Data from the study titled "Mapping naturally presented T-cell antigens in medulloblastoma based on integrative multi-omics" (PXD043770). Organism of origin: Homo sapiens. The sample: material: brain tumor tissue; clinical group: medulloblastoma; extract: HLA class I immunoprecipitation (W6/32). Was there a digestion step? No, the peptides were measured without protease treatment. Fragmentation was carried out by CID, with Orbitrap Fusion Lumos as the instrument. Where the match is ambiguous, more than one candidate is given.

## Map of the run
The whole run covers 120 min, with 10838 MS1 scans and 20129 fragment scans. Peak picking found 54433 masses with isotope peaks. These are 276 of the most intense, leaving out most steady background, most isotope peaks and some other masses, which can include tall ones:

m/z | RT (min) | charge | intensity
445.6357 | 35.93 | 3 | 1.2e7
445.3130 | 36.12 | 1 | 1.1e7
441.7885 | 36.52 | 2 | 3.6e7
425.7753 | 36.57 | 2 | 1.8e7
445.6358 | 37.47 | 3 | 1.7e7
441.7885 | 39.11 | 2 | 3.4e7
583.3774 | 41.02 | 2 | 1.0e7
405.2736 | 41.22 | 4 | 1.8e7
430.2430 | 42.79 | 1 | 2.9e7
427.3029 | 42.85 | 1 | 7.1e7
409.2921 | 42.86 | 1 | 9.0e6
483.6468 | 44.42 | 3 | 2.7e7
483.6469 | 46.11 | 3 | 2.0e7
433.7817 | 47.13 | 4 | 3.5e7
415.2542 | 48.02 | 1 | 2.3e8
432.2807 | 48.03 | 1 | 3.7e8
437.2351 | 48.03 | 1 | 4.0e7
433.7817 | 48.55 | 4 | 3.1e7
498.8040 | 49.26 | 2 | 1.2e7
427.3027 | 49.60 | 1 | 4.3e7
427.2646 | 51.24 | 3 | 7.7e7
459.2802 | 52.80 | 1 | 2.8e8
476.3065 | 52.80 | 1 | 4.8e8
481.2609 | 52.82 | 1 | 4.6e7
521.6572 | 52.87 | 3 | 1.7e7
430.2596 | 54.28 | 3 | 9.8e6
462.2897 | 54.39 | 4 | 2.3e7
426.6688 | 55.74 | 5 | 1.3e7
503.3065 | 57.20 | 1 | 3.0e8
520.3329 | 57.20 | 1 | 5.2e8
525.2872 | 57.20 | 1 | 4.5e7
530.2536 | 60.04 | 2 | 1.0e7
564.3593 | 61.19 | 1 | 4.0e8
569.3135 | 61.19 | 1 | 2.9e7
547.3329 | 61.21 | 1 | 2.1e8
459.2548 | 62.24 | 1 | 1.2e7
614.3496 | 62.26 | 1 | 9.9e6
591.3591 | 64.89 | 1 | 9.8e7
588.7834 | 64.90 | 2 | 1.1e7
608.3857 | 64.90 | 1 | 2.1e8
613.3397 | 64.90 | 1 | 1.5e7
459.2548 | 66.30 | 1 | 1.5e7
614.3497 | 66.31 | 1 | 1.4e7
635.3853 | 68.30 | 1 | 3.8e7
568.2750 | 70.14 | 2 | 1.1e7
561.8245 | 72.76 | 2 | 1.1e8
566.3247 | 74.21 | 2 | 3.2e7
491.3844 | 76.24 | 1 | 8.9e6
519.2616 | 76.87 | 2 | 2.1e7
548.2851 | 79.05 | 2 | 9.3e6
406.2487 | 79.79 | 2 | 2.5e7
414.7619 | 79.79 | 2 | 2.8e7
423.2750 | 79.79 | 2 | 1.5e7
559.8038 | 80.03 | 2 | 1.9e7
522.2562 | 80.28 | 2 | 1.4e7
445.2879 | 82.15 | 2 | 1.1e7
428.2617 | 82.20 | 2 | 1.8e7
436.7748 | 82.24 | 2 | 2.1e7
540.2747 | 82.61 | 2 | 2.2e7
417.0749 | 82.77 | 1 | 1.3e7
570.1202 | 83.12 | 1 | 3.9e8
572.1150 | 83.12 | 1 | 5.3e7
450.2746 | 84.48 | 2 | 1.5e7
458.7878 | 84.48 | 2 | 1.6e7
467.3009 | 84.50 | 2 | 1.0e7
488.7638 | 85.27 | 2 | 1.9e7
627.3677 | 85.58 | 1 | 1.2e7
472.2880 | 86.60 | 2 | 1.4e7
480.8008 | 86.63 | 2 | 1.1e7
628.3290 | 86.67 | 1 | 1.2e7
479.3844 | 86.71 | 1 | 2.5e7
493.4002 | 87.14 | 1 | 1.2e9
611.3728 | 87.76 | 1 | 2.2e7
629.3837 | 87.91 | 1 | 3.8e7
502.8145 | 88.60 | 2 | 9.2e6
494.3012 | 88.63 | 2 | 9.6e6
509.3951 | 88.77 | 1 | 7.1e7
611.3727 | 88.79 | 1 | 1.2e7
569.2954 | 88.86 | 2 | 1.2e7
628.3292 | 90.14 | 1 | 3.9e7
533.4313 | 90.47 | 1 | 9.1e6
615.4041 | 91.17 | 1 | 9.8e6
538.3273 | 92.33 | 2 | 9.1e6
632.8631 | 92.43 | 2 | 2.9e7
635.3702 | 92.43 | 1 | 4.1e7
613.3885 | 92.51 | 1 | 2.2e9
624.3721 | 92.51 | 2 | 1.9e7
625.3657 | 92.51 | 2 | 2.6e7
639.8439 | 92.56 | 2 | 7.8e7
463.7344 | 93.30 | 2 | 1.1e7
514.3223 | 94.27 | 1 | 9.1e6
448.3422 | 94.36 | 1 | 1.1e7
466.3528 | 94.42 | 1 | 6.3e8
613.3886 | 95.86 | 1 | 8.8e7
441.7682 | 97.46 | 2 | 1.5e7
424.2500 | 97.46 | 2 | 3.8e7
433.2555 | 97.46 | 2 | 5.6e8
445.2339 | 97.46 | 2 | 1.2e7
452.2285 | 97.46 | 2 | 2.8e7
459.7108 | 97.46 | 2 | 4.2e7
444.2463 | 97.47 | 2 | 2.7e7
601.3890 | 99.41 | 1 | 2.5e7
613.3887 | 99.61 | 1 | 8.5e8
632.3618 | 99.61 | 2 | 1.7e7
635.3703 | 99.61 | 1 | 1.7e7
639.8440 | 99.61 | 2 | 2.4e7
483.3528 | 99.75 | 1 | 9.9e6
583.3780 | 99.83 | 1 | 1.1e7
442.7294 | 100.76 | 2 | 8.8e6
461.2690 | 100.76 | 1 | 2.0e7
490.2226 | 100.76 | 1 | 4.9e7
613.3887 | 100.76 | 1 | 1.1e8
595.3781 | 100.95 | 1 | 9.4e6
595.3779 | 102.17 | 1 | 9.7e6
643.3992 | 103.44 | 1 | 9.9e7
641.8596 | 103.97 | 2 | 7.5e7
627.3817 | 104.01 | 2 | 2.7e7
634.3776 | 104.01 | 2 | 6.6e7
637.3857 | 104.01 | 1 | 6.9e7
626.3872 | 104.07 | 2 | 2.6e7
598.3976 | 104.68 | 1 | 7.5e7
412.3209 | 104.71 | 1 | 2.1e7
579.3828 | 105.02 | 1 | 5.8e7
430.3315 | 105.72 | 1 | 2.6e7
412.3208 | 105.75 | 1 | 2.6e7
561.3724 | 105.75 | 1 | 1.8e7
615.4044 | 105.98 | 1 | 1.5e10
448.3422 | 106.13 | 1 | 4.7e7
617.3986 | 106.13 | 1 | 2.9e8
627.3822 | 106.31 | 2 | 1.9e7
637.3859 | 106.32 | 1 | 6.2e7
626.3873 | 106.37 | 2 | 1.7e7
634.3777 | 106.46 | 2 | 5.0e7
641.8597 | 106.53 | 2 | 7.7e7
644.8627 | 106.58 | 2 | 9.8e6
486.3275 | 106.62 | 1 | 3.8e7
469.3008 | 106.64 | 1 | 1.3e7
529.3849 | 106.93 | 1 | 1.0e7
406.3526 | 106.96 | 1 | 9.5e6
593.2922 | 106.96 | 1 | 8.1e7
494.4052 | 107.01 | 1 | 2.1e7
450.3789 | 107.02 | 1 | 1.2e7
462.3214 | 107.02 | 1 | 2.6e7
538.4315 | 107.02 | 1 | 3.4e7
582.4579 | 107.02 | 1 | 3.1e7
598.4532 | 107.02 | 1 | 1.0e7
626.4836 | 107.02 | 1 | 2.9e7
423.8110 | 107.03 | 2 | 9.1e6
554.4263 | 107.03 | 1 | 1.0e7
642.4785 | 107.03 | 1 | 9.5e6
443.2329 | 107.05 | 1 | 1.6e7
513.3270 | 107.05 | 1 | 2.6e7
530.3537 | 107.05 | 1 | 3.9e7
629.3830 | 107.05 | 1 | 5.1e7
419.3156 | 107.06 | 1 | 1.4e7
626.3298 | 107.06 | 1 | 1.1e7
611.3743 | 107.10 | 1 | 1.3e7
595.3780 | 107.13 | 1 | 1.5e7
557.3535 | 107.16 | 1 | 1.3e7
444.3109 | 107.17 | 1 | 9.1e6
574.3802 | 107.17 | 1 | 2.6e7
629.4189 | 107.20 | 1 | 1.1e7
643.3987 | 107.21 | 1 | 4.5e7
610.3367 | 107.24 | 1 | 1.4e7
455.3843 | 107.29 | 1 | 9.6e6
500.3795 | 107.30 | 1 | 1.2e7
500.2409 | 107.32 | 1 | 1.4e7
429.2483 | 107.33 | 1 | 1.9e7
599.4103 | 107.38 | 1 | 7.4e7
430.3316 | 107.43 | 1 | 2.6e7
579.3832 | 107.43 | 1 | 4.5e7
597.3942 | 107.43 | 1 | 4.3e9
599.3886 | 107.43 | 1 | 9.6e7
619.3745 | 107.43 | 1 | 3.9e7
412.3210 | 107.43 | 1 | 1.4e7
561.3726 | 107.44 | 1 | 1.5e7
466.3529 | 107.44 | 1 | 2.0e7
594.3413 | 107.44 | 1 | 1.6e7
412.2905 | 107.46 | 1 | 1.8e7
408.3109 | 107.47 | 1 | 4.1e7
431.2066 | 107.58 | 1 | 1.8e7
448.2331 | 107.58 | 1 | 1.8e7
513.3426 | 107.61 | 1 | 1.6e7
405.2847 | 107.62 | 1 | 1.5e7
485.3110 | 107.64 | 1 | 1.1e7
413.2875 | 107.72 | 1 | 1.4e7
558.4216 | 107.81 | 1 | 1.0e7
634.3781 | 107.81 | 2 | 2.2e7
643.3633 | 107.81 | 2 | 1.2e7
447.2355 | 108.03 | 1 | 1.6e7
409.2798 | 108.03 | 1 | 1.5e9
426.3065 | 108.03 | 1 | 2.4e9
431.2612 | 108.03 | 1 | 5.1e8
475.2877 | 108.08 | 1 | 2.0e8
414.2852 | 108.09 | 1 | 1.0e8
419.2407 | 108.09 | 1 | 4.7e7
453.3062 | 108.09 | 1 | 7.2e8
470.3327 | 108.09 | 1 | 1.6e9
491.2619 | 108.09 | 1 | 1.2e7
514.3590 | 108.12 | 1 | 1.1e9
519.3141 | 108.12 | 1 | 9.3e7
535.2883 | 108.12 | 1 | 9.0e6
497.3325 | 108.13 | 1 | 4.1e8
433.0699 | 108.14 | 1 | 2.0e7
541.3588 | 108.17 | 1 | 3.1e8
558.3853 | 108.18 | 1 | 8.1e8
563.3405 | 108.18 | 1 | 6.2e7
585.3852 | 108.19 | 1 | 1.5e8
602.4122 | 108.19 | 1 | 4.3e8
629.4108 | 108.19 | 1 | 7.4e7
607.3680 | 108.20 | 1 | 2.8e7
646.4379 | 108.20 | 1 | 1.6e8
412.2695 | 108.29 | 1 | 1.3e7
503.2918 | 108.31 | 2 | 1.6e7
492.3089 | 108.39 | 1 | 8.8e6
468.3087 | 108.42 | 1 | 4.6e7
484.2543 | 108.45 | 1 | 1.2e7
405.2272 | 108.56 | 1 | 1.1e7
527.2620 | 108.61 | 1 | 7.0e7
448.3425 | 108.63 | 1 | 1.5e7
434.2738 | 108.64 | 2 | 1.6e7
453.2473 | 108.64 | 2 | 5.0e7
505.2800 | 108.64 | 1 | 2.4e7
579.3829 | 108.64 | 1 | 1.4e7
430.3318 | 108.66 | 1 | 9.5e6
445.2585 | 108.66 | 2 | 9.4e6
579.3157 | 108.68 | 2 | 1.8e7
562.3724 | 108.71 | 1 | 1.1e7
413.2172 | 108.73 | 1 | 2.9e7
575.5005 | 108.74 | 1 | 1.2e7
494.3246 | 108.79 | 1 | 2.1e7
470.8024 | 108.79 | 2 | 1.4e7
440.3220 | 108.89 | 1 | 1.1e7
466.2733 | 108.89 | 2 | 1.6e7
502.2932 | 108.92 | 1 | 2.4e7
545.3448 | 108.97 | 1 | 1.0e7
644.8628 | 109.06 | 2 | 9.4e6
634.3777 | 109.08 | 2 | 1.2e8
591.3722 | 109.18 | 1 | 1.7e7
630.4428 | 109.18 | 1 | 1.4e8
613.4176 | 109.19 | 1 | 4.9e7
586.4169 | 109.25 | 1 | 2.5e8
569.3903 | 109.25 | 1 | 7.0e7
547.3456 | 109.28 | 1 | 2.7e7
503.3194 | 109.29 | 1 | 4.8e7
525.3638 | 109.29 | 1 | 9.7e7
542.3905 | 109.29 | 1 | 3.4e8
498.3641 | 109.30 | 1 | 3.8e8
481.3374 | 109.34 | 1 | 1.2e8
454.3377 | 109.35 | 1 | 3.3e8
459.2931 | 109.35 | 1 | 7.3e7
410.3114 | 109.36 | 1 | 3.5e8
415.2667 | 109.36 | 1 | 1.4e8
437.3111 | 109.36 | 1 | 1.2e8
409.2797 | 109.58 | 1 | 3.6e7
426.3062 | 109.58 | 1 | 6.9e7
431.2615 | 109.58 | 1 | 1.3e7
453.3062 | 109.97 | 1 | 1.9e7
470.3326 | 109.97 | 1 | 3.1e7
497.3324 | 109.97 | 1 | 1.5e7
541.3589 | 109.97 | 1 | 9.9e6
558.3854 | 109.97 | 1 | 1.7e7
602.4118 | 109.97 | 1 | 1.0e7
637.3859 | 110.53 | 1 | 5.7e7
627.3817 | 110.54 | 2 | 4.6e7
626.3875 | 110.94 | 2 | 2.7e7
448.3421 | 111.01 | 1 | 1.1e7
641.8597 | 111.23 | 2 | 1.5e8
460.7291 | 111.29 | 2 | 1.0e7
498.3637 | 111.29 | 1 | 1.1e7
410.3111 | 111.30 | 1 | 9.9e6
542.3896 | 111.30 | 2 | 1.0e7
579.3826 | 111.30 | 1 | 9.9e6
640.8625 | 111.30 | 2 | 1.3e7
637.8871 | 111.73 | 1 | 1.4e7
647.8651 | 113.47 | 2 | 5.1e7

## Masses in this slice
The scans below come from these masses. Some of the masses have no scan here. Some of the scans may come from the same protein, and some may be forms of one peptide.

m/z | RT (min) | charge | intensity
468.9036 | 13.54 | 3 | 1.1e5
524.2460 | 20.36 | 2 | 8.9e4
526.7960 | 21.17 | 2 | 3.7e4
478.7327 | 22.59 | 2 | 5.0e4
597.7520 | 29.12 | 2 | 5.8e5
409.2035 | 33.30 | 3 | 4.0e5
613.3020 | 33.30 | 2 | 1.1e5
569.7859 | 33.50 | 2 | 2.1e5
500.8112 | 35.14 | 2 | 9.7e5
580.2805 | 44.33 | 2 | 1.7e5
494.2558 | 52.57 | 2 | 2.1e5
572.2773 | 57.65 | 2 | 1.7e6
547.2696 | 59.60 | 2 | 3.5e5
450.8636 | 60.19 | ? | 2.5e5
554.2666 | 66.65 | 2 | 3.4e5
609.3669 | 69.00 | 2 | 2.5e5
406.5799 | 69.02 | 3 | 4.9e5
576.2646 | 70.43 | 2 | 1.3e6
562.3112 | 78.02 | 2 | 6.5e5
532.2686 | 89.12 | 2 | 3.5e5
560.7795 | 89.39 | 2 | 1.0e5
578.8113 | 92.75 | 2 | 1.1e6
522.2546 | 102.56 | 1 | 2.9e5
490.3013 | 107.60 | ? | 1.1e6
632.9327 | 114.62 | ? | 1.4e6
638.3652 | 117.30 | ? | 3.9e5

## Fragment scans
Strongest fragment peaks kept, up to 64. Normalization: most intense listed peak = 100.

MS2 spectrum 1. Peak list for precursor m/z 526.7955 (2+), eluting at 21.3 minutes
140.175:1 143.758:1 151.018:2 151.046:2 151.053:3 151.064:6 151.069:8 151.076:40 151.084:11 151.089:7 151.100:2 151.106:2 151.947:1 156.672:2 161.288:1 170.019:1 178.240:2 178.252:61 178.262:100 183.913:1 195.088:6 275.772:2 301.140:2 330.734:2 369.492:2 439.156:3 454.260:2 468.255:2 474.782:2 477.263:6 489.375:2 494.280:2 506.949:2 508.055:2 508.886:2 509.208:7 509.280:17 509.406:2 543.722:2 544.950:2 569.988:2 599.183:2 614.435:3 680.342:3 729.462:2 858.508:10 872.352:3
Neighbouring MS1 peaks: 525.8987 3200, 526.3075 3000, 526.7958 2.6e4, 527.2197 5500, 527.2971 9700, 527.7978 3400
Candidate peptides: {"GHEDKIRVV": 0.90}
Protein: EH domain-containing protein 2 (EHD2, Q9NZN4)
Fragment ions: 614.435: y5, 729.462: y6, 858.508: y7, 195.088: b2, 439.156: b4, 680.342: b6, 468.255: b8²⁺

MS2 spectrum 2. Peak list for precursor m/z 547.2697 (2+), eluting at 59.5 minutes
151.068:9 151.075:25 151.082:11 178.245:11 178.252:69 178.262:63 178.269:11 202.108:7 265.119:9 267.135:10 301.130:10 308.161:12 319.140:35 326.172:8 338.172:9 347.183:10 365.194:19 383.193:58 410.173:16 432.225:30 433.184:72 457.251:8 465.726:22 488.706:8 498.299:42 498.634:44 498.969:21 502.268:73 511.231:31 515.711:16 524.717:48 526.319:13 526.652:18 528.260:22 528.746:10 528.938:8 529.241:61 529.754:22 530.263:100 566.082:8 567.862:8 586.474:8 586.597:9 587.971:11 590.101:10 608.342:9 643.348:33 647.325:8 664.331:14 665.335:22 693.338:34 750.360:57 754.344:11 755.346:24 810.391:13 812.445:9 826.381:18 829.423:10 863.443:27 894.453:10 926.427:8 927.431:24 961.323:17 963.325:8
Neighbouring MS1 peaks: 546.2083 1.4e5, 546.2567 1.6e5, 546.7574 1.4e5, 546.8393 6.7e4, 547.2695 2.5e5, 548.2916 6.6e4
Candidate peptides: {"ETLGFLNHY": 0.99}
Protein: Heterogeneous nuclear ribonucleoprotein L (HNRNPL, P14866)
Fragment ions: 319.140: y2, 433.184: y3, 693.338: y5, 750.360: y6, 863.443: y7, 432.225: y7²⁺, 301.130: y2-H2O, 528.260: y4-H2O, 529.241: y4-NH3, 326.172: b3-H2O, 383.193: b4-H2O, 530.263: b5-H2O, 643.348: b6-H2O, 894.453: b8-H2O, 365.194: internal-LNH
Likely co-fragmented peptide: YTYPTGAATF (2+, m/z 546.26): 265.119: b2, 267.135: y2, 338.172: y3, 664.331: y7, 754.344: b7, 926.427: b9

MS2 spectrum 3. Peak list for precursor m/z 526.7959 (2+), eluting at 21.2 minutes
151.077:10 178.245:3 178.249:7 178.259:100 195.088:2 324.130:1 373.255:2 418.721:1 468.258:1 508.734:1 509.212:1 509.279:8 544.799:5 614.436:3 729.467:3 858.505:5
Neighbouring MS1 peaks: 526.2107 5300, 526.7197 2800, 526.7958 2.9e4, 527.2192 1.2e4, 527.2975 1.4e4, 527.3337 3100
The same precursor as scan 1 and at about the same time. Recurring here: that scan's b2, b8²⁺, y5, y6 and y7.
Candidate peptides: {"GHEDKIRVV": 0.90}
Protein: EH domain-containing protein 2 (EHD2, Q9NZN4)
Fragment ions: 373.255: y3, 614.436: y5, 729.467: y6, 858.505: y7, 195.088: b2, 324.130: b3, 418.721: b7²⁺, 468.258: b8²⁺

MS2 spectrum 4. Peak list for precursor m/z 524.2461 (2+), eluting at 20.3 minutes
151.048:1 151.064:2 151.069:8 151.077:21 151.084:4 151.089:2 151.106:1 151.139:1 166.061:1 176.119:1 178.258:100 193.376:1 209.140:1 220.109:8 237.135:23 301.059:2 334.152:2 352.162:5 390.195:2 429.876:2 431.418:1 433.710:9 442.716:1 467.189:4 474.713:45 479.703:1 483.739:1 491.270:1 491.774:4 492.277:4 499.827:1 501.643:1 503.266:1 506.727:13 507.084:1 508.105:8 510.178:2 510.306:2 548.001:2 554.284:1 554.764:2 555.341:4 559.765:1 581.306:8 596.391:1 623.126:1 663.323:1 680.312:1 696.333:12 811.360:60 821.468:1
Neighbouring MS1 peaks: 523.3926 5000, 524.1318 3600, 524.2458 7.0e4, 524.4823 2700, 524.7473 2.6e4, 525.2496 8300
Candidate peptides: {"VHDDGRVSY": 0.99}
Protein: Glia maturation factor gamma (GMFG, O60234)
Fragment ions: 581.306: y5, 696.333: y6, 811.360: y7, 474.713: y8²⁺, 237.135: b2, 352.162: b3, 467.189: b4, 680.312: b6, 390.195: b7²⁺, 433.710: b8²⁺, 334.152: b3-H2O, 209.140: a2

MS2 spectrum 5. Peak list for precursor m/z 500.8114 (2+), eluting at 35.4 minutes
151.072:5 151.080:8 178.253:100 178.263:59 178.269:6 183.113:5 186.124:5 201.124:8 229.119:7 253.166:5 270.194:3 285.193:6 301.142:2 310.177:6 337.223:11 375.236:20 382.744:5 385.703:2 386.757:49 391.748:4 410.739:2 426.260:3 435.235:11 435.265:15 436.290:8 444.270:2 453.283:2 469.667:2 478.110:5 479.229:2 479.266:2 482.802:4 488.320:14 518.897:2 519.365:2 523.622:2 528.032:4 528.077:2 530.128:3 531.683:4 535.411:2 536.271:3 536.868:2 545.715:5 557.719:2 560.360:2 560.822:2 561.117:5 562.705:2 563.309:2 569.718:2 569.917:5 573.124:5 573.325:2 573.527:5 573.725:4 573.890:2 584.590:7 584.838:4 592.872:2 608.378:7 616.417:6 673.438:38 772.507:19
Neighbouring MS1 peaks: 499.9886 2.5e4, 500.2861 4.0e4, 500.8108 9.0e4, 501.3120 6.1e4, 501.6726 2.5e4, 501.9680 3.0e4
Candidate peptides: {"EVVGKIRSL": 0.99}
Protein: Inactive tyrosine-protein kinase PEAK1 (PEAK1, Q9H792)
Fragment ions: 375.236: y3, 488.320: y4, 616.417: y5, 673.438: y6, 337.223: y6²⁺, 772.507: y7, 386.757: y7²⁺, 436.290: y8²⁺, 229.119: b2, 391.748: b7²⁺, 435.265: b8²⁺, 310.177: b3-H2O, 608.378: b6-H2O, 382.744: b7-H2O²⁺, 426.260: b8-H2O²⁺, 201.124: a2, 186.124: internal-GK, 270.194: internal-IR, 285.193: internal-VGK

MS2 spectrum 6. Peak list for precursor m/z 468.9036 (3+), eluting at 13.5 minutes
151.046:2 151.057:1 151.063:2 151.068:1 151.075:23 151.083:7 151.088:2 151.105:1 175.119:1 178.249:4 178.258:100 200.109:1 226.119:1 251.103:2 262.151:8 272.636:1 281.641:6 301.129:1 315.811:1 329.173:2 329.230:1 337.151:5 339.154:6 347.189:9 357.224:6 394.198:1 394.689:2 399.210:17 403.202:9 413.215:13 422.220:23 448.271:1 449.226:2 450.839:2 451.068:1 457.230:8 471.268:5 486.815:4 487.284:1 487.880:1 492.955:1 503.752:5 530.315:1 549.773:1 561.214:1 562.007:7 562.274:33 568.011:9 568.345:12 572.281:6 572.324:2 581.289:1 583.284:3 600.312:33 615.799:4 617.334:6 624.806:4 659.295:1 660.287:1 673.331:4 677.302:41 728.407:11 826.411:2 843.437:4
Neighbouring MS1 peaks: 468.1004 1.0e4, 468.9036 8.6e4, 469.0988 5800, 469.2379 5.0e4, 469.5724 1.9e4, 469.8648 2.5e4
Candidate peptides: {"RSINEKDYHSR": 0.99}
Protein: Dual specificity protein kinase CLK1 (CLK1, P49759)
Fragment ions: 175.119: y1, 262.151: y2, 399.210: y3, 200.109: y3²⁺, 562.274: y4, 281.641: y4²⁺, 677.302: y5, 339.154: y5²⁺, 403.202: y6²⁺, 581.289: y9²⁺, 624.806: y10²⁺, 357.224: b3, 471.268: b4, 600.312: b5, 728.407: b6, 843.437: b7, 422.220: b7²⁺, 503.752: b8²⁺, 572.281: b9²⁺, 615.799: b10²⁺, 272.636: y4-H2O²⁺, 659.295: y5-H2O, 394.198: y6-H2O²⁺, 394.689: y6-NH3²⁺, 583.284: b5-NH3, 826.411: b7-NH3, 413.215: b7-H2O²⁺, 329.230: a3, 301.129: internal-YH

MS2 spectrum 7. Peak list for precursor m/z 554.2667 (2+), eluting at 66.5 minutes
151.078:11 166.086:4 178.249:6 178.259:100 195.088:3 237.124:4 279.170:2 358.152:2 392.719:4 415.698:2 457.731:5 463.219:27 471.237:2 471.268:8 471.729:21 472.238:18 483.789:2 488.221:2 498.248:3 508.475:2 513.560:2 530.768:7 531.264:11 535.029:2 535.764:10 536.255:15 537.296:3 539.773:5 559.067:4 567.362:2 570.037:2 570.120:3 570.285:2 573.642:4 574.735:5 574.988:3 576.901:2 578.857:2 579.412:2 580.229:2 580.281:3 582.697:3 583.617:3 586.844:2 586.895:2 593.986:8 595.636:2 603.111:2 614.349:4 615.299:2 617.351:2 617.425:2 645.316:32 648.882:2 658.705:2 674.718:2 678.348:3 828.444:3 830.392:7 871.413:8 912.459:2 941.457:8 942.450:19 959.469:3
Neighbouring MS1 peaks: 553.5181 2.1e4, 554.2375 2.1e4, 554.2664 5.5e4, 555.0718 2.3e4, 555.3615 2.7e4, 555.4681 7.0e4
Candidate peptides: {"VHNFFPEAF": 0.98}
Protein: Smoothelin (SMTN, P53814)
Fragment ions: 166.086: y1, 237.124: y2, 463.219: y4, 498.248: b4, 645.316: b5, 871.413: b7, 942.450: b8, 471.729: b8²⁺

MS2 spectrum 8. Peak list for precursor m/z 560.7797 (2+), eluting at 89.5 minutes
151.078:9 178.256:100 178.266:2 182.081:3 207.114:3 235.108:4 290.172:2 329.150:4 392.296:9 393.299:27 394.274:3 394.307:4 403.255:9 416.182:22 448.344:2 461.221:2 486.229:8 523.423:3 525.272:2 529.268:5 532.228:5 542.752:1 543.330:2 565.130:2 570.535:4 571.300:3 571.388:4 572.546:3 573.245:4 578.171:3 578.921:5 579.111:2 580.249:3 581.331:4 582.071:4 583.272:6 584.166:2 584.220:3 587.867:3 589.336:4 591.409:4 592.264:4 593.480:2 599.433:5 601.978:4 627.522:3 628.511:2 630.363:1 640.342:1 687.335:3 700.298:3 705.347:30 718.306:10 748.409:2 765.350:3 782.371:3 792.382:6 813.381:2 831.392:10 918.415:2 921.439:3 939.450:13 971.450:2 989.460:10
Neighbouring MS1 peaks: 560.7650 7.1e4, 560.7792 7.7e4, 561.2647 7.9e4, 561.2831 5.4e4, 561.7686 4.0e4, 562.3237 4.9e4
Candidate peptides: {"TTVDDWLSAI": 0.90}
Protein: Ephrin type-B receptor 1 (EPHB1, P54762)
Fragment ions: 290.172: y3, 403.255: y4, 589.336: y5, 532.228: b5, 718.306: b6, 831.392: b7, 918.415: b8, 989.460: b9, 700.298: b6-H2O, 813.381: b7-H2O, 971.450: b9-H2O
Likely co-fragmented peptide: EVTDFLSFY (2+, m/z 560.76): 182.081: y1, 329.150: y2, 416.182: y3, 529.268: y4, 592.264: b5, 705.347: b6, 792.382: b7, 939.450: b8

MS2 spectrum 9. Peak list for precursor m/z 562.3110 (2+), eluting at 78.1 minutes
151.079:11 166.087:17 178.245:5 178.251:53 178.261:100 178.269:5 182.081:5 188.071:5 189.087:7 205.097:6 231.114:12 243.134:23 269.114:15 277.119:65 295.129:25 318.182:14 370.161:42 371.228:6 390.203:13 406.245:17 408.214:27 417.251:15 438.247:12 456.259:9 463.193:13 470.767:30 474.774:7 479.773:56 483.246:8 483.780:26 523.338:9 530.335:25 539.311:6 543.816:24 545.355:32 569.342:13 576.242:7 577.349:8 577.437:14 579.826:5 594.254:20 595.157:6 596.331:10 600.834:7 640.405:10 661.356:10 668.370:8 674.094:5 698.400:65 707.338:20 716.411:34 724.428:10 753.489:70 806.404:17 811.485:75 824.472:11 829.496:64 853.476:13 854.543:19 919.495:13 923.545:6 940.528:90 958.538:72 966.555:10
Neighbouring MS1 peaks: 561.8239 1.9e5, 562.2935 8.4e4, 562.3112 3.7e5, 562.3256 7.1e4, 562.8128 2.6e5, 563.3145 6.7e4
Candidate peptides: {"EAVRIFLEF": 0.99}
Protein: Splicing factor 45 (RBM17, Q96I25)
Fragment ions: 166.087: y1, 295.129: y2, 408.214: y3, 668.370: y5, 824.472: y6, 923.545: y7, 456.259: b4, 569.342: b5, 716.411: b6, 829.496: b7, 958.538: b8, 479.773: b8²⁺, 277.119: y2-H2O, 390.203: y3-H2O, 438.247: b4-H2O, 698.400: b6-H2O, 811.485: b7-H2O, 406.245: b7-H2O²⁺, 940.528: b8-H2O, 470.767: b8-H2O²⁺, 243.134: internal-LE
Likely co-fragmented peptide: GVIEKLLTSY (2+, m/z 561.82): 182.081: y1, 269.114: y2, 370.161: y3, 483.246: y4, 596.331: y5, 640.405: b6, 724.428: y6, 753.489: b7, 854.543: b8, 966.555: y8

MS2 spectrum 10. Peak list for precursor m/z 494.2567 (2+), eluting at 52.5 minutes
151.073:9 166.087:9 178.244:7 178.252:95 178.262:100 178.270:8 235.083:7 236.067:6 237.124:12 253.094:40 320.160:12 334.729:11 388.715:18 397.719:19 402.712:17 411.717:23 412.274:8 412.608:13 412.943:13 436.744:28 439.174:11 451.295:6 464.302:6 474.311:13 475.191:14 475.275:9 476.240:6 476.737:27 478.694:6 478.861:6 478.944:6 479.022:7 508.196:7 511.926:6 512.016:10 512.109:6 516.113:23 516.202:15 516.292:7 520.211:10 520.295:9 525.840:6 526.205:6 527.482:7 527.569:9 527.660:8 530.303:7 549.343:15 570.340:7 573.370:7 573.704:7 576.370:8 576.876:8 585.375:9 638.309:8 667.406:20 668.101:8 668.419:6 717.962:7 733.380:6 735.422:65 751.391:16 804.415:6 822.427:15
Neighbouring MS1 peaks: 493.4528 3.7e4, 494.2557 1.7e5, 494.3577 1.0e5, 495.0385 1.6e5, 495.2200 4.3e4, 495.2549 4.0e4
Candidate peptides: {"DHWKALAF": 0.99}
Protein: Endoplasmic reticulum mannosyl-oligosaccharide 1,2-alpha-mannosidase (MAN1B1, Q9UKM7)
Fragment ions: 166.087: y1, 237.124: y2, 549.343: y5, 735.422: y6, 436.744: y7²⁺, 253.094: b2, 439.174: b3, 638.309: b5, 751.391: b6, 822.427: b7, 411.717: b7²⁺, 235.083: b2-H2O, 733.380: b6-H2O, 804.415: b7-H2O, 402.712: b7-H2O²⁺

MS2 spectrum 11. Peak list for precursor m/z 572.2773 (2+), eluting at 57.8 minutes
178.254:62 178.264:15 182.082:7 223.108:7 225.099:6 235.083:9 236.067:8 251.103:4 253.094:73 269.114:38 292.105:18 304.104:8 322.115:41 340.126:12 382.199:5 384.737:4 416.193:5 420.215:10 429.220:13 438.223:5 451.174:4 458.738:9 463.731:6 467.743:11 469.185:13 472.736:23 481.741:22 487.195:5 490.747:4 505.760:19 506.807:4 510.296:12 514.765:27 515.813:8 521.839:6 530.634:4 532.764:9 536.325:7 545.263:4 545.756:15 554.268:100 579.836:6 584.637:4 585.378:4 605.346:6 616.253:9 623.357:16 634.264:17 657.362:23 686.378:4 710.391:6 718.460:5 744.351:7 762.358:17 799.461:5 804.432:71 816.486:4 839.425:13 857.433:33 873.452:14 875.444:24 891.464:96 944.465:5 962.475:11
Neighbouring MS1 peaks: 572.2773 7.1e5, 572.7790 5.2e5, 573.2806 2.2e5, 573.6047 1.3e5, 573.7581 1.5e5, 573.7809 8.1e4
Candidate peptides: {"DHSFFKISY": 0.99}
Protein: HLA class II histocompatibility antigen, DQ alpha 1 chain (HLA-DQA1, P01909) (or a close relative)
Fragment ions: 182.082: y1, 269.114: y2, 382.199: y3, 510.296: y4, 657.362: y5, 804.432: y6, 891.464: y7, 514.765: y8²⁺, 253.094: b2, 340.126: b3, 487.195: b4, 634.264: b5, 762.358: b6, 875.444: b7, 438.223: b7²⁺, 962.475: b8, 481.741: b8²⁺, 251.103: y2-H2O, 873.452: y7-H2O, 505.760: y8-H2O²⁺, 235.083: b2-H2O, 322.115: b3-H2O, 469.185: b4-H2O, 616.253: b5-H2O, 744.351: b6-H2O, 857.433: b7-H2O, 429.220: b7-H2O²⁺, 944.465: b8-H2O, 472.736: b8-H2O²⁺, 225.099: a2, 536.325: internal-FFKI

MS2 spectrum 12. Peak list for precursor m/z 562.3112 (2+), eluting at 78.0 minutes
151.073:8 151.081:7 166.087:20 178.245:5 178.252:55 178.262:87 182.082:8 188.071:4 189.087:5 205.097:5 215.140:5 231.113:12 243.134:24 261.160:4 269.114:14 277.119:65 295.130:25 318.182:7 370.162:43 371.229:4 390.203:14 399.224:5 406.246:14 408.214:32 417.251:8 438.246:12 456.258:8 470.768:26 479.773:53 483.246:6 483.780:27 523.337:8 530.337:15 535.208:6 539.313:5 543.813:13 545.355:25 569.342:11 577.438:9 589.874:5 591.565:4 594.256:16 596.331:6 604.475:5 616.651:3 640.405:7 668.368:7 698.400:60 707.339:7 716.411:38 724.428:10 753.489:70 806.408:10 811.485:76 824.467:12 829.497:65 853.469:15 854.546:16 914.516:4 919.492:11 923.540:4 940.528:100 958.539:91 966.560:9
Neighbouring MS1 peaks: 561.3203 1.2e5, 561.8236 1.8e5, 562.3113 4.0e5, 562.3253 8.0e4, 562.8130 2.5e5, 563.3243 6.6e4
The same precursor as scan 9 and at about the same time. Shared peaks include scan 9's b8, b8²⁺, y1, y2, y3, y5, y6 and y7.
Candidate peptides: {"EAVRIFLEF": 0.99}
Protein: Splicing factor 45 (RBM17, Q96I25)
Fragment ions: 166.087: y1, 295.130: y2, 408.214: y3, 668.368: y5, 824.467: y6, 923.540: y7, 456.258: b4, 569.342: b5, 716.411: b6, 829.497: b7, 958.539: b8, 479.773: b8²⁺, 277.119: y2-H2O, 390.203: y3-H2O, 438.246: b4-H2O, 698.400: b6-H2O, 811.485: b7-H2O, 406.246: b7-H2O²⁺, 940.528: b8-H2O, 470.768: b8-H2O²⁺, 215.140: internal-LE-CO, 243.134: internal-LE, 261.160: internal-IF
Likely co-fragmented peptide: GVIEKLLTSY (2+, m/z 561.82): 182.082: y1, 269.114: y2, 370.162: y3, 399.224: b4, 483.246: y4, 596.331: y5, 640.405: b6, 724.428: y6, 753.489: b7, 853.469: y7, 966.560: y8

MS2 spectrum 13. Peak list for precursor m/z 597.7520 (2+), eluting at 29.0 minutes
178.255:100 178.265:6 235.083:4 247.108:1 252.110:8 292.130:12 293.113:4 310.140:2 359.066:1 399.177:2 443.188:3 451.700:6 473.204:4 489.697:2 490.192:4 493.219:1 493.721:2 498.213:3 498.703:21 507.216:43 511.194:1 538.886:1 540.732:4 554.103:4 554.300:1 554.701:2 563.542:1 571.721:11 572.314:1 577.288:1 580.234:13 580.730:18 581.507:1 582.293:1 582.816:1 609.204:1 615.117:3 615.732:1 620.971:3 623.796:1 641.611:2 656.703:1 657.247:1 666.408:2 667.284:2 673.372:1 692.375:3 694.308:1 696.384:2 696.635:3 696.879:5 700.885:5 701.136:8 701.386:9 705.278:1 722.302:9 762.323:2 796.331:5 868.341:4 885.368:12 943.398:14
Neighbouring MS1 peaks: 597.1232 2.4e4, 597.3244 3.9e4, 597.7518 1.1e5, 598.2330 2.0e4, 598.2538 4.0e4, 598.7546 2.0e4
Candidate peptides: {"NHFEGHYQY": 0.99}
Protein: Dual specificity protein phosphatase 1 (DUSP1, P28562) (or a close relative)
Fragment ions: 310.140: y2, 473.204: y3, 667.284: y5, 796.331: y6, 943.398: y7, 540.732: y8²⁺, 252.110: b2, 399.177: b3, 722.302: b6, 885.368: b7, 443.188: b7²⁺, 507.216: b8²⁺, 292.130: y2-H2O, 293.113: y2-NH3, 235.083: b2-NH3, 511.194: b4-NH3, 705.278: b6-NH3, 868.341: b7-NH3, 498.213: b8-H2O²⁺, 498.703: b8-NH3²⁺, 694.308: a6

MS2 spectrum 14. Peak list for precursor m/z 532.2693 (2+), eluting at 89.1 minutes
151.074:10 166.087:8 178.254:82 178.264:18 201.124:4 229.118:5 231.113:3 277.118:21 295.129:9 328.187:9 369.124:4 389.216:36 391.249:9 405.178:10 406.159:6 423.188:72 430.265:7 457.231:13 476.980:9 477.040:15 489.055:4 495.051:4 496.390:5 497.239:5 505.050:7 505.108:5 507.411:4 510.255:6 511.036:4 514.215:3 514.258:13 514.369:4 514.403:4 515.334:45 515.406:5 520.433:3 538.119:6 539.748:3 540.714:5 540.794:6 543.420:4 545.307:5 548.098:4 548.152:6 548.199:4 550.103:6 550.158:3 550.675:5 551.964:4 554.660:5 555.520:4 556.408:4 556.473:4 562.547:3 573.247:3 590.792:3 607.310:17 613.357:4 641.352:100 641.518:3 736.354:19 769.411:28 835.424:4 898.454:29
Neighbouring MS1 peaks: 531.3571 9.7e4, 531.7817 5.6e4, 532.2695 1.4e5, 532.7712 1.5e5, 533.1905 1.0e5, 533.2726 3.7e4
Candidate peptides: {"DLVEALQEF": 0.99}
Protein: Heterogeneous nuclear ribonucleoprotein L (HNRNPL, P14866)
Fragment ions: 166.087: y1, 295.129: y2, 423.188: y3, 607.310: y5, 736.354: y6, 835.424: y7, 229.118: b2, 328.187: b3, 457.231: b4, 641.352: b6, 769.411: b7, 898.454: b8, 277.118: y2-H2O, 405.178: y3-H2O, 406.159: y3-NH3, 510.255: b5-H2O, 201.124: a2, 613.357: a6

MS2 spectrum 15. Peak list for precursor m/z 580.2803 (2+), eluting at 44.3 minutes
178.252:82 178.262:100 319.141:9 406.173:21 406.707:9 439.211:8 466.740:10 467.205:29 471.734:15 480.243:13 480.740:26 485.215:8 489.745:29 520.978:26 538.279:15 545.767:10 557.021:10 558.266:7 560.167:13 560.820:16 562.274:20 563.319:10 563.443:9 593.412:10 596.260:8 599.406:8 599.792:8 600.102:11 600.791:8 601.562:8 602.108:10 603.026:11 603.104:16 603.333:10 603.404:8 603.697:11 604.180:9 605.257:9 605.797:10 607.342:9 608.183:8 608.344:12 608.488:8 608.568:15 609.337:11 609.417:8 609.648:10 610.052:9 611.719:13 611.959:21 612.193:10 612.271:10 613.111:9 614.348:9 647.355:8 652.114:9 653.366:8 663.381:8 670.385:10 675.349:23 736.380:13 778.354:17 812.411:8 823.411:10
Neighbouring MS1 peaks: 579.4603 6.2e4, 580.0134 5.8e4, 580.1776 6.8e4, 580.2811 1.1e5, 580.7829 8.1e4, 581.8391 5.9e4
Candidate peptides: {"EAFHVGISHY": 0.99}
Protein: Zinc finger protein 416 (ZNF416, Q9BWM5)
Fragment ions: 319.141: y2, 406.173: y3, 675.349: y6, 812.411: y7, 406.707: y7²⁺, 480.243: y8²⁺, 485.215: b4, 489.745: b9²⁺, 558.266: y5-H2O, 467.205: b4-H2O, 736.380: b7-H2O, 823.411: b8-H2O, 480.740: b9-H2O²⁺

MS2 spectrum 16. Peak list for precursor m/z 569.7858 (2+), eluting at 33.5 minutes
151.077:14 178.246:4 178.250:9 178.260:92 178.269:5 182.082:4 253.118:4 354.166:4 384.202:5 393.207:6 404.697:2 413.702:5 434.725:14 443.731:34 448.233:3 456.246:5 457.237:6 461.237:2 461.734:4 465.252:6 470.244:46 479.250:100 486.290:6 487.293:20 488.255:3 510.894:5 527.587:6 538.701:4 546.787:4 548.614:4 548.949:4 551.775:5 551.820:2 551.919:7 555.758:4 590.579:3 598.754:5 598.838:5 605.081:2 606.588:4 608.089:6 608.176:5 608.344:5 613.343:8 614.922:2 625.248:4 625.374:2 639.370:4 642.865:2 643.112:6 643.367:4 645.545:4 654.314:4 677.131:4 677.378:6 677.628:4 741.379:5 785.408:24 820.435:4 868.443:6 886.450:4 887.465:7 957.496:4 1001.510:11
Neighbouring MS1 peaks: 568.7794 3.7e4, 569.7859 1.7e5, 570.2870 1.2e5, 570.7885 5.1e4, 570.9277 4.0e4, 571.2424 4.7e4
Candidate peptides: {"HNRYTITAY": 0.99}
Protein: Coagulation factor XIII A chain (F13A1, P00488)
Fragment ions: 182.082: y1, 253.118: y2, 354.166: y3, 887.465: y7, 1001.510: y8, 785.408: b6, 393.207: b6²⁺, 886.450: b7, 443.731: b7²⁺, 957.496: b8, 479.250: b8²⁺, 654.314: b5-H2O, 384.202: b6-H2O²⁺, 868.443: b7-H2O, 434.725: b7-H2O²⁺, 470.244: b8-H2O²⁺

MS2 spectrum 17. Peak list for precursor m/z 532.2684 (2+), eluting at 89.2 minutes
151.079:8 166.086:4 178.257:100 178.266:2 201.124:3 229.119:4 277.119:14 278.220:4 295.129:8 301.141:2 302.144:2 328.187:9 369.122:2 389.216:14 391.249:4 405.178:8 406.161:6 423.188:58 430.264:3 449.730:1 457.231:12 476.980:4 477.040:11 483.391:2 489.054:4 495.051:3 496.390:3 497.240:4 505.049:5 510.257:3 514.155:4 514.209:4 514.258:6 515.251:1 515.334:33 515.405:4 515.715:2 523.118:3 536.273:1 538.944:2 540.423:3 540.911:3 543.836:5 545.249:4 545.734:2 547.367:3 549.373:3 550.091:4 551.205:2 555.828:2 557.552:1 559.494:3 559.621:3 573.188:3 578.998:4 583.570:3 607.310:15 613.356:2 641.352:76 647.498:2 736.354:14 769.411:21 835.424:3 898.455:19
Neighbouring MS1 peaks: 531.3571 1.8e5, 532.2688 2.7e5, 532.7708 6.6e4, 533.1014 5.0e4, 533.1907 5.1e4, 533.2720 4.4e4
Same precursor as scan 14 and at about the same time. Shared peaks include scan 14's b7, b8, y1, y2, y3, y5, y6 and y7.
Candidate peptides: {"DLVEALQEF": 0.99}
Protein: Heterogeneous nuclear ribonucleoprotein L (HNRNPL, P14866)
Fragment ions: 166.086: y1, 295.129: y2, 423.188: y3, 536.273: y4, 607.310: y5, 736.354: y6, 835.424: y7, 229.119: b2, 328.187: b3, 457.231: b4, 641.352: b6, 769.411: b7, 898.455: b8, 277.119: y2-H2O, 405.178: y3-H2O, 406.161: y3-NH3, 510.257: b5-H2O, 201.124: a2, 613.356: a6

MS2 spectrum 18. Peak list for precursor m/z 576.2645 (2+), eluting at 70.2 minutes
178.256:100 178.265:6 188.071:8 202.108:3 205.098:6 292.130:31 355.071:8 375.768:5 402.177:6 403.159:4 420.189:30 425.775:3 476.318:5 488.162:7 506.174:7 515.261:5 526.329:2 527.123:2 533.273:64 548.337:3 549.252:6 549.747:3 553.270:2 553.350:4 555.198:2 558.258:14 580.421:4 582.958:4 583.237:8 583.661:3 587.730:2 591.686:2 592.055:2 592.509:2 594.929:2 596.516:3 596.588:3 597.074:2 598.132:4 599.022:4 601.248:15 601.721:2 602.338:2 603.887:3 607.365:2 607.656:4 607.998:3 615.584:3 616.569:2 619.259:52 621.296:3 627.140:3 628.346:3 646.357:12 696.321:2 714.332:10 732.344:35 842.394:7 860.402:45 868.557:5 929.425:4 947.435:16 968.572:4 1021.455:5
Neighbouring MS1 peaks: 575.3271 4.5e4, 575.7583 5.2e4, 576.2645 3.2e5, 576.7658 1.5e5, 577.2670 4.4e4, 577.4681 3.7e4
Candidate peptides: {"ESSDSLLQSW": 0.99}
Protein: Protein C-ets-2 (ETS2, P15036)
Fragment ions: 205.098: y1, 292.130: y2, 420.189: y3, 533.273: y4, 646.357: y5, 506.174: b5, 619.259: b6, 732.344: b7, 860.402: b8, 947.435: b9, 402.177: y3-H2O, 403.159: y3-NH3, 515.261: y4-H2O, 628.346: y5-H2O, 488.162: b5-H2O, 601.248: b6-H2O, 714.332: b7-H2O, 842.394: b8-H2O, 929.425: b9-H2O

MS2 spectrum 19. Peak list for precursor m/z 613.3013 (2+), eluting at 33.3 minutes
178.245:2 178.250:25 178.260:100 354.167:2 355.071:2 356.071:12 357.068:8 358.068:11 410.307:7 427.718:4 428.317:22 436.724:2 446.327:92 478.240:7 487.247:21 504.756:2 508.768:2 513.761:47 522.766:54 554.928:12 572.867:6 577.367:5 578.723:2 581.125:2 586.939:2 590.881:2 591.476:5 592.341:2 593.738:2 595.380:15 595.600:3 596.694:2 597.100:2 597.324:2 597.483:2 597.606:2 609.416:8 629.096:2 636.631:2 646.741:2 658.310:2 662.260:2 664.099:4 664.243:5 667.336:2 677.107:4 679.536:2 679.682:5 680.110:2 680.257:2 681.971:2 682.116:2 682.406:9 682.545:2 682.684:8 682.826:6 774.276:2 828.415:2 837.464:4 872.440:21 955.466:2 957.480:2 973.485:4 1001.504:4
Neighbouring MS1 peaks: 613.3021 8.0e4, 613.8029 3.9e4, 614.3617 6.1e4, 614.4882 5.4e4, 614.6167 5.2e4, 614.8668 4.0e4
Compared with scan 16, the neutral mass is about 87.03 Da heavier. The peaks in common include that scan's y3 and y8. Shifted by that mass, divided by the ion's charge: scan 16's b6 to 872.440 (b7 here), b6²⁺ to 436.724 (b7²⁺ here), b7 to 973.485 (b8 here), b7²⁺ to 487.247 (b8²⁺ here), b8²⁺ to 522.766 (b9²⁺ here).
Candidate peptides: {"SHNRYTITAY": 0.99}
Protein: Coagulation factor XIII A chain (F13A1, P00488)
Fragment ions: 354.167: y3, 1001.504: y8, 658.310: b5, 872.440: b7, 436.724: b7²⁺, 973.485: b8, 487.247: b8²⁺, 522.766: b9²⁺, 427.718: b7-H2O²⁺, 478.240: b8-H2O²⁺, 513.761: b9-H2O²⁺

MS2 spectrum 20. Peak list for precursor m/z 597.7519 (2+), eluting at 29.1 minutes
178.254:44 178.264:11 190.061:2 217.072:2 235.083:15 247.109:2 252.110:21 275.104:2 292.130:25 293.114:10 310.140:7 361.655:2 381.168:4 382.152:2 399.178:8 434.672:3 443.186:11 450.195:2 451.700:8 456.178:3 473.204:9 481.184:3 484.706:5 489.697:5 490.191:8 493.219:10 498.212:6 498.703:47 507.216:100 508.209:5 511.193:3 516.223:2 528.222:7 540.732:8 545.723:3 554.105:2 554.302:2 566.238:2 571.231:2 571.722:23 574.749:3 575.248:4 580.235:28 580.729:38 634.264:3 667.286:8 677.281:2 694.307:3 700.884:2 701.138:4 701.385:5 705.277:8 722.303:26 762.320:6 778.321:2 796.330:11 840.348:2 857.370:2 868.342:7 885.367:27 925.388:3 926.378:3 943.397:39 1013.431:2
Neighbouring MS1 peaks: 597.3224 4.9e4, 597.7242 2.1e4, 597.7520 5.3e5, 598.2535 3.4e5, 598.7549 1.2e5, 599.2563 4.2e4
The same precursor as scan 13 and at about the same time. Shared peaks include scan 13's b7²⁺, b8²⁺, y2, y3, y5, y6, y7 and y8²⁺.
Candidate peptides: {"NHFEGHYQY": 0.99}
Protein: Dual specificity protein phosphatase 1 (DUSP1, P28562) (or a close relative)
Fragment ions: 310.140: y2, 473.204: y3, 667.286: y5, 796.330: y6, 943.397: y7, 540.732: y8²⁺, 252.110: b2, 399.178: b3, 528.222: b4, 722.303: b6, 361.655: b6²⁺, 885.367: b7, 443.186: b7²⁺, 1013.431: b8, 507.216: b8²⁺, 292.130: y2-H2O, 293.114: y2-NH3, 456.178: y3-NH3, 778.321: y6-H2O, 925.388: y7-H2O, 926.378: y7-NH3, 235.083: b2-NH3, 381.168: b3-H2O, 382.152: b3-NH3, 511.193: b4-NH3, 705.277: b6-NH3, 868.342: b7-NH3, 434.672: b7-NH3²⁺, 498.212: b8-H2O²⁺, 498.703: b8-NH3²⁺, 694.307: a6, 857.370: a7

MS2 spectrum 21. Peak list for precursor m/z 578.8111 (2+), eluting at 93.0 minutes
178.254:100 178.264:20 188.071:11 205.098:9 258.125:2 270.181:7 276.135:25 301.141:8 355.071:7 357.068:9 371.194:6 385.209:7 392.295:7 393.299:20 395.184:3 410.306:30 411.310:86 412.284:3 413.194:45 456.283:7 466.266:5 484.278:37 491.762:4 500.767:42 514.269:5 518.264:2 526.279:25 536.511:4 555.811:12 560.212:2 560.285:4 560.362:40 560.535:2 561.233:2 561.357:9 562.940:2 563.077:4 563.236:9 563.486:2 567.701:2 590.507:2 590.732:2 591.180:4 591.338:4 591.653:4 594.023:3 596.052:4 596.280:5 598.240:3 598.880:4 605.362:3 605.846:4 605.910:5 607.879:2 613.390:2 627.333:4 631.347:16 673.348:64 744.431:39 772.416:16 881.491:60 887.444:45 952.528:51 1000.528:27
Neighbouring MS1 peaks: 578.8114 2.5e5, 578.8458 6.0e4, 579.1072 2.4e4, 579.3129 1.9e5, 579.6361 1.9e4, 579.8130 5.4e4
Candidate peptides: {"GVIDVFLHAW": 0.99}
Protein: Endoplasmic reticulum mannosyl-oligosaccharide 1,2-alpha-mannosidase (MAN1B1, Q9UKM7)
Fragment ions: 205.098: y1, 276.135: y2, 413.194: y3, 526.279: y4, 673.348: y5, 772.416: y6, 887.444: y7, 1000.528: y8, 500.767: y8²⁺, 270.181: b3, 385.209: b4, 484.278: b5, 631.347: b6, 744.431: b7, 881.491: b8, 952.528: b9, 258.125: y2-H2O, 395.184: y3-H2O, 491.762: y8-H2O²⁺, 466.266: b5-H2O, 456.283: a5

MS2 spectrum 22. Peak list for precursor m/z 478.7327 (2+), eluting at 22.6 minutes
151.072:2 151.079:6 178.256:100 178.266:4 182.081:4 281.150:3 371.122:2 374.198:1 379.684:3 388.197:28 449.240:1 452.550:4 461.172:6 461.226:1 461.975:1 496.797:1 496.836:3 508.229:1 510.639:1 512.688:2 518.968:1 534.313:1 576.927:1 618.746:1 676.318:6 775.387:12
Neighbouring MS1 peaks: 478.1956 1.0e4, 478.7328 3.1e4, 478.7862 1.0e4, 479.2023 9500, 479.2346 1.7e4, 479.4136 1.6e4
Candidate peptides: {"AHQGNPAVY": 0.90}
Protein: Nuclear receptor coactivator 3 (NCOA3, Q9Y6Q9)
Fragment ions: 182.081: y1, 281.150: y2, 449.240: y4, 508.229: b5, 676.318: b7, 775.387: b8, 388.197: b8²⁺, 379.684: b8-NH3²⁺

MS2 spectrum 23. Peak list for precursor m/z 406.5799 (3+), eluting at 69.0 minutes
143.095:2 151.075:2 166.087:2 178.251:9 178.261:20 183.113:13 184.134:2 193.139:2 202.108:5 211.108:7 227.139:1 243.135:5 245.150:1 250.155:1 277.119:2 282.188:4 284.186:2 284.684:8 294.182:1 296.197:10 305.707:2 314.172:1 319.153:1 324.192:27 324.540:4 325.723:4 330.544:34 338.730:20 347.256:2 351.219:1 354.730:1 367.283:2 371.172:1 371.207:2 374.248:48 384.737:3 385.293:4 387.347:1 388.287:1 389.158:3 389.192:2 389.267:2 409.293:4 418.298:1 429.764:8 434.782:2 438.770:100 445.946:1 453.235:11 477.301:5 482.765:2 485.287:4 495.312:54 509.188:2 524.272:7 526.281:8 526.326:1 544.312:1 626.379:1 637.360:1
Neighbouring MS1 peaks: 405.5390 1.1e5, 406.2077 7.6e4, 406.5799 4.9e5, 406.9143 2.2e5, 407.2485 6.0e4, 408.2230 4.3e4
Candidate peptides: {"EVIEALLRKF": 0.99}
Protein: Ras association domain-containing protein 1 (RASSF1, Q9NS23)
Fragment ions: 166.087: y1, 294.182: y2, 282.188: y4²⁺, 338.730: y5²⁺, 374.248: y6²⁺, 438.770: y7²⁺, 495.312: y8²⁺, 330.544: y8³⁺, 429.764: y7-H2O²⁺, 211.108: b2-H2O, 324.192: b3-H2O, 453.235: b4-H2O, 524.272: b5-H2O, 637.360: b6-H2O, 243.135: internal-IE, 314.172: internal-IEA

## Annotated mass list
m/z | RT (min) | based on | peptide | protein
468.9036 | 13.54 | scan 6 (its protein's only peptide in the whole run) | RSINEKDYHSR | CLK1 (rests on one peptide)
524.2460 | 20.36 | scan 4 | VHDDGRVSY | GMFG
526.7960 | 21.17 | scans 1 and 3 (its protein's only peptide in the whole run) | GHEDKIRVV | EHD2 (rests on one peptide)
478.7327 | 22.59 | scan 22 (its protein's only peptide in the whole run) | AHQGNPAVY | NCOA3 (rests on one peptide)
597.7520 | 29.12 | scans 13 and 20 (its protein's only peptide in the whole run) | NHFEGHYQY | DUSP1 (or a close relative) (rests on one peptide)
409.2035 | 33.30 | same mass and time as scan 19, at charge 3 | SHNRYTITAY | F13A1
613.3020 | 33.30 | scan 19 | SHNRYTITAY | F13A1
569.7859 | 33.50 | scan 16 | HNRYTITAY | F13A1
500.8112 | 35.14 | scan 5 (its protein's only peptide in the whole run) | EVVGKIRSL | PEAK1 (rests on one peptide)
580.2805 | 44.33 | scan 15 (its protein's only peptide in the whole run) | EAFHVGISHY | ZNF416 (rests on one peptide)
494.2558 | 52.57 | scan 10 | DHWKALAF | MAN1B1
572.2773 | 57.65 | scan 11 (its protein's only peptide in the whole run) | DHSFFKISY | HLA-DQA1 (or a close relative) (rests on one peptide)
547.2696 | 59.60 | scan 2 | ETLGFLNHY | HNRNPL
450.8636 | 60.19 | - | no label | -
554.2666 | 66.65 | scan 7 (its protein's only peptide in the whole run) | VHNFFPEAF | SMTN (rests on one peptide)
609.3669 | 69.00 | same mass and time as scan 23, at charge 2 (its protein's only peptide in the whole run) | EVIEALLRKF | RASSF1 (rests on one peptide)
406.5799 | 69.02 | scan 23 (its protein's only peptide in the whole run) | EVIEALLRKF | RASSF1 (rests on one peptide)
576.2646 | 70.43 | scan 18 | ESSDSLLQSW | ETS2
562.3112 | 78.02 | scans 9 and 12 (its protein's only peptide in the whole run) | EAVRIFLEF | RBM17 (rests on one peptide)
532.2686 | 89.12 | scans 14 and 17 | DLVEALQEF | HNRNPL
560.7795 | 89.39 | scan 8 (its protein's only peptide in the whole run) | TTVDDWLSAI | EPHB1 (rests on one peptide)
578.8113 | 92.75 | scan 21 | GVIDVFLHAW | MAN1B1
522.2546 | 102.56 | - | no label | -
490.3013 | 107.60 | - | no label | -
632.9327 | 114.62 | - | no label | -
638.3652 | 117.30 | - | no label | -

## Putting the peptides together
- Scans 2, 14 and 17: 2 peptides of Heterogeneous nuclear ribonucleoprotein L (HNRNPL, P14866). These scans cover residues 117-125 and 557-565 of its 589 residues.
- Scans 10 and 21: 2 peptides of Endoplasmic reticulum mannosyl-oligosaccharide 1,2-alpha-mannosidase (MAN1B1, Q9UKM7). These scans cover residues 106-113 and 252-261 of its 699 residues.
- Scans 16 and 19: 2 peptides of Coagulation factor XIII A chain (F13A1, P00488). These scans cover residues 544-553 of its 732 residues.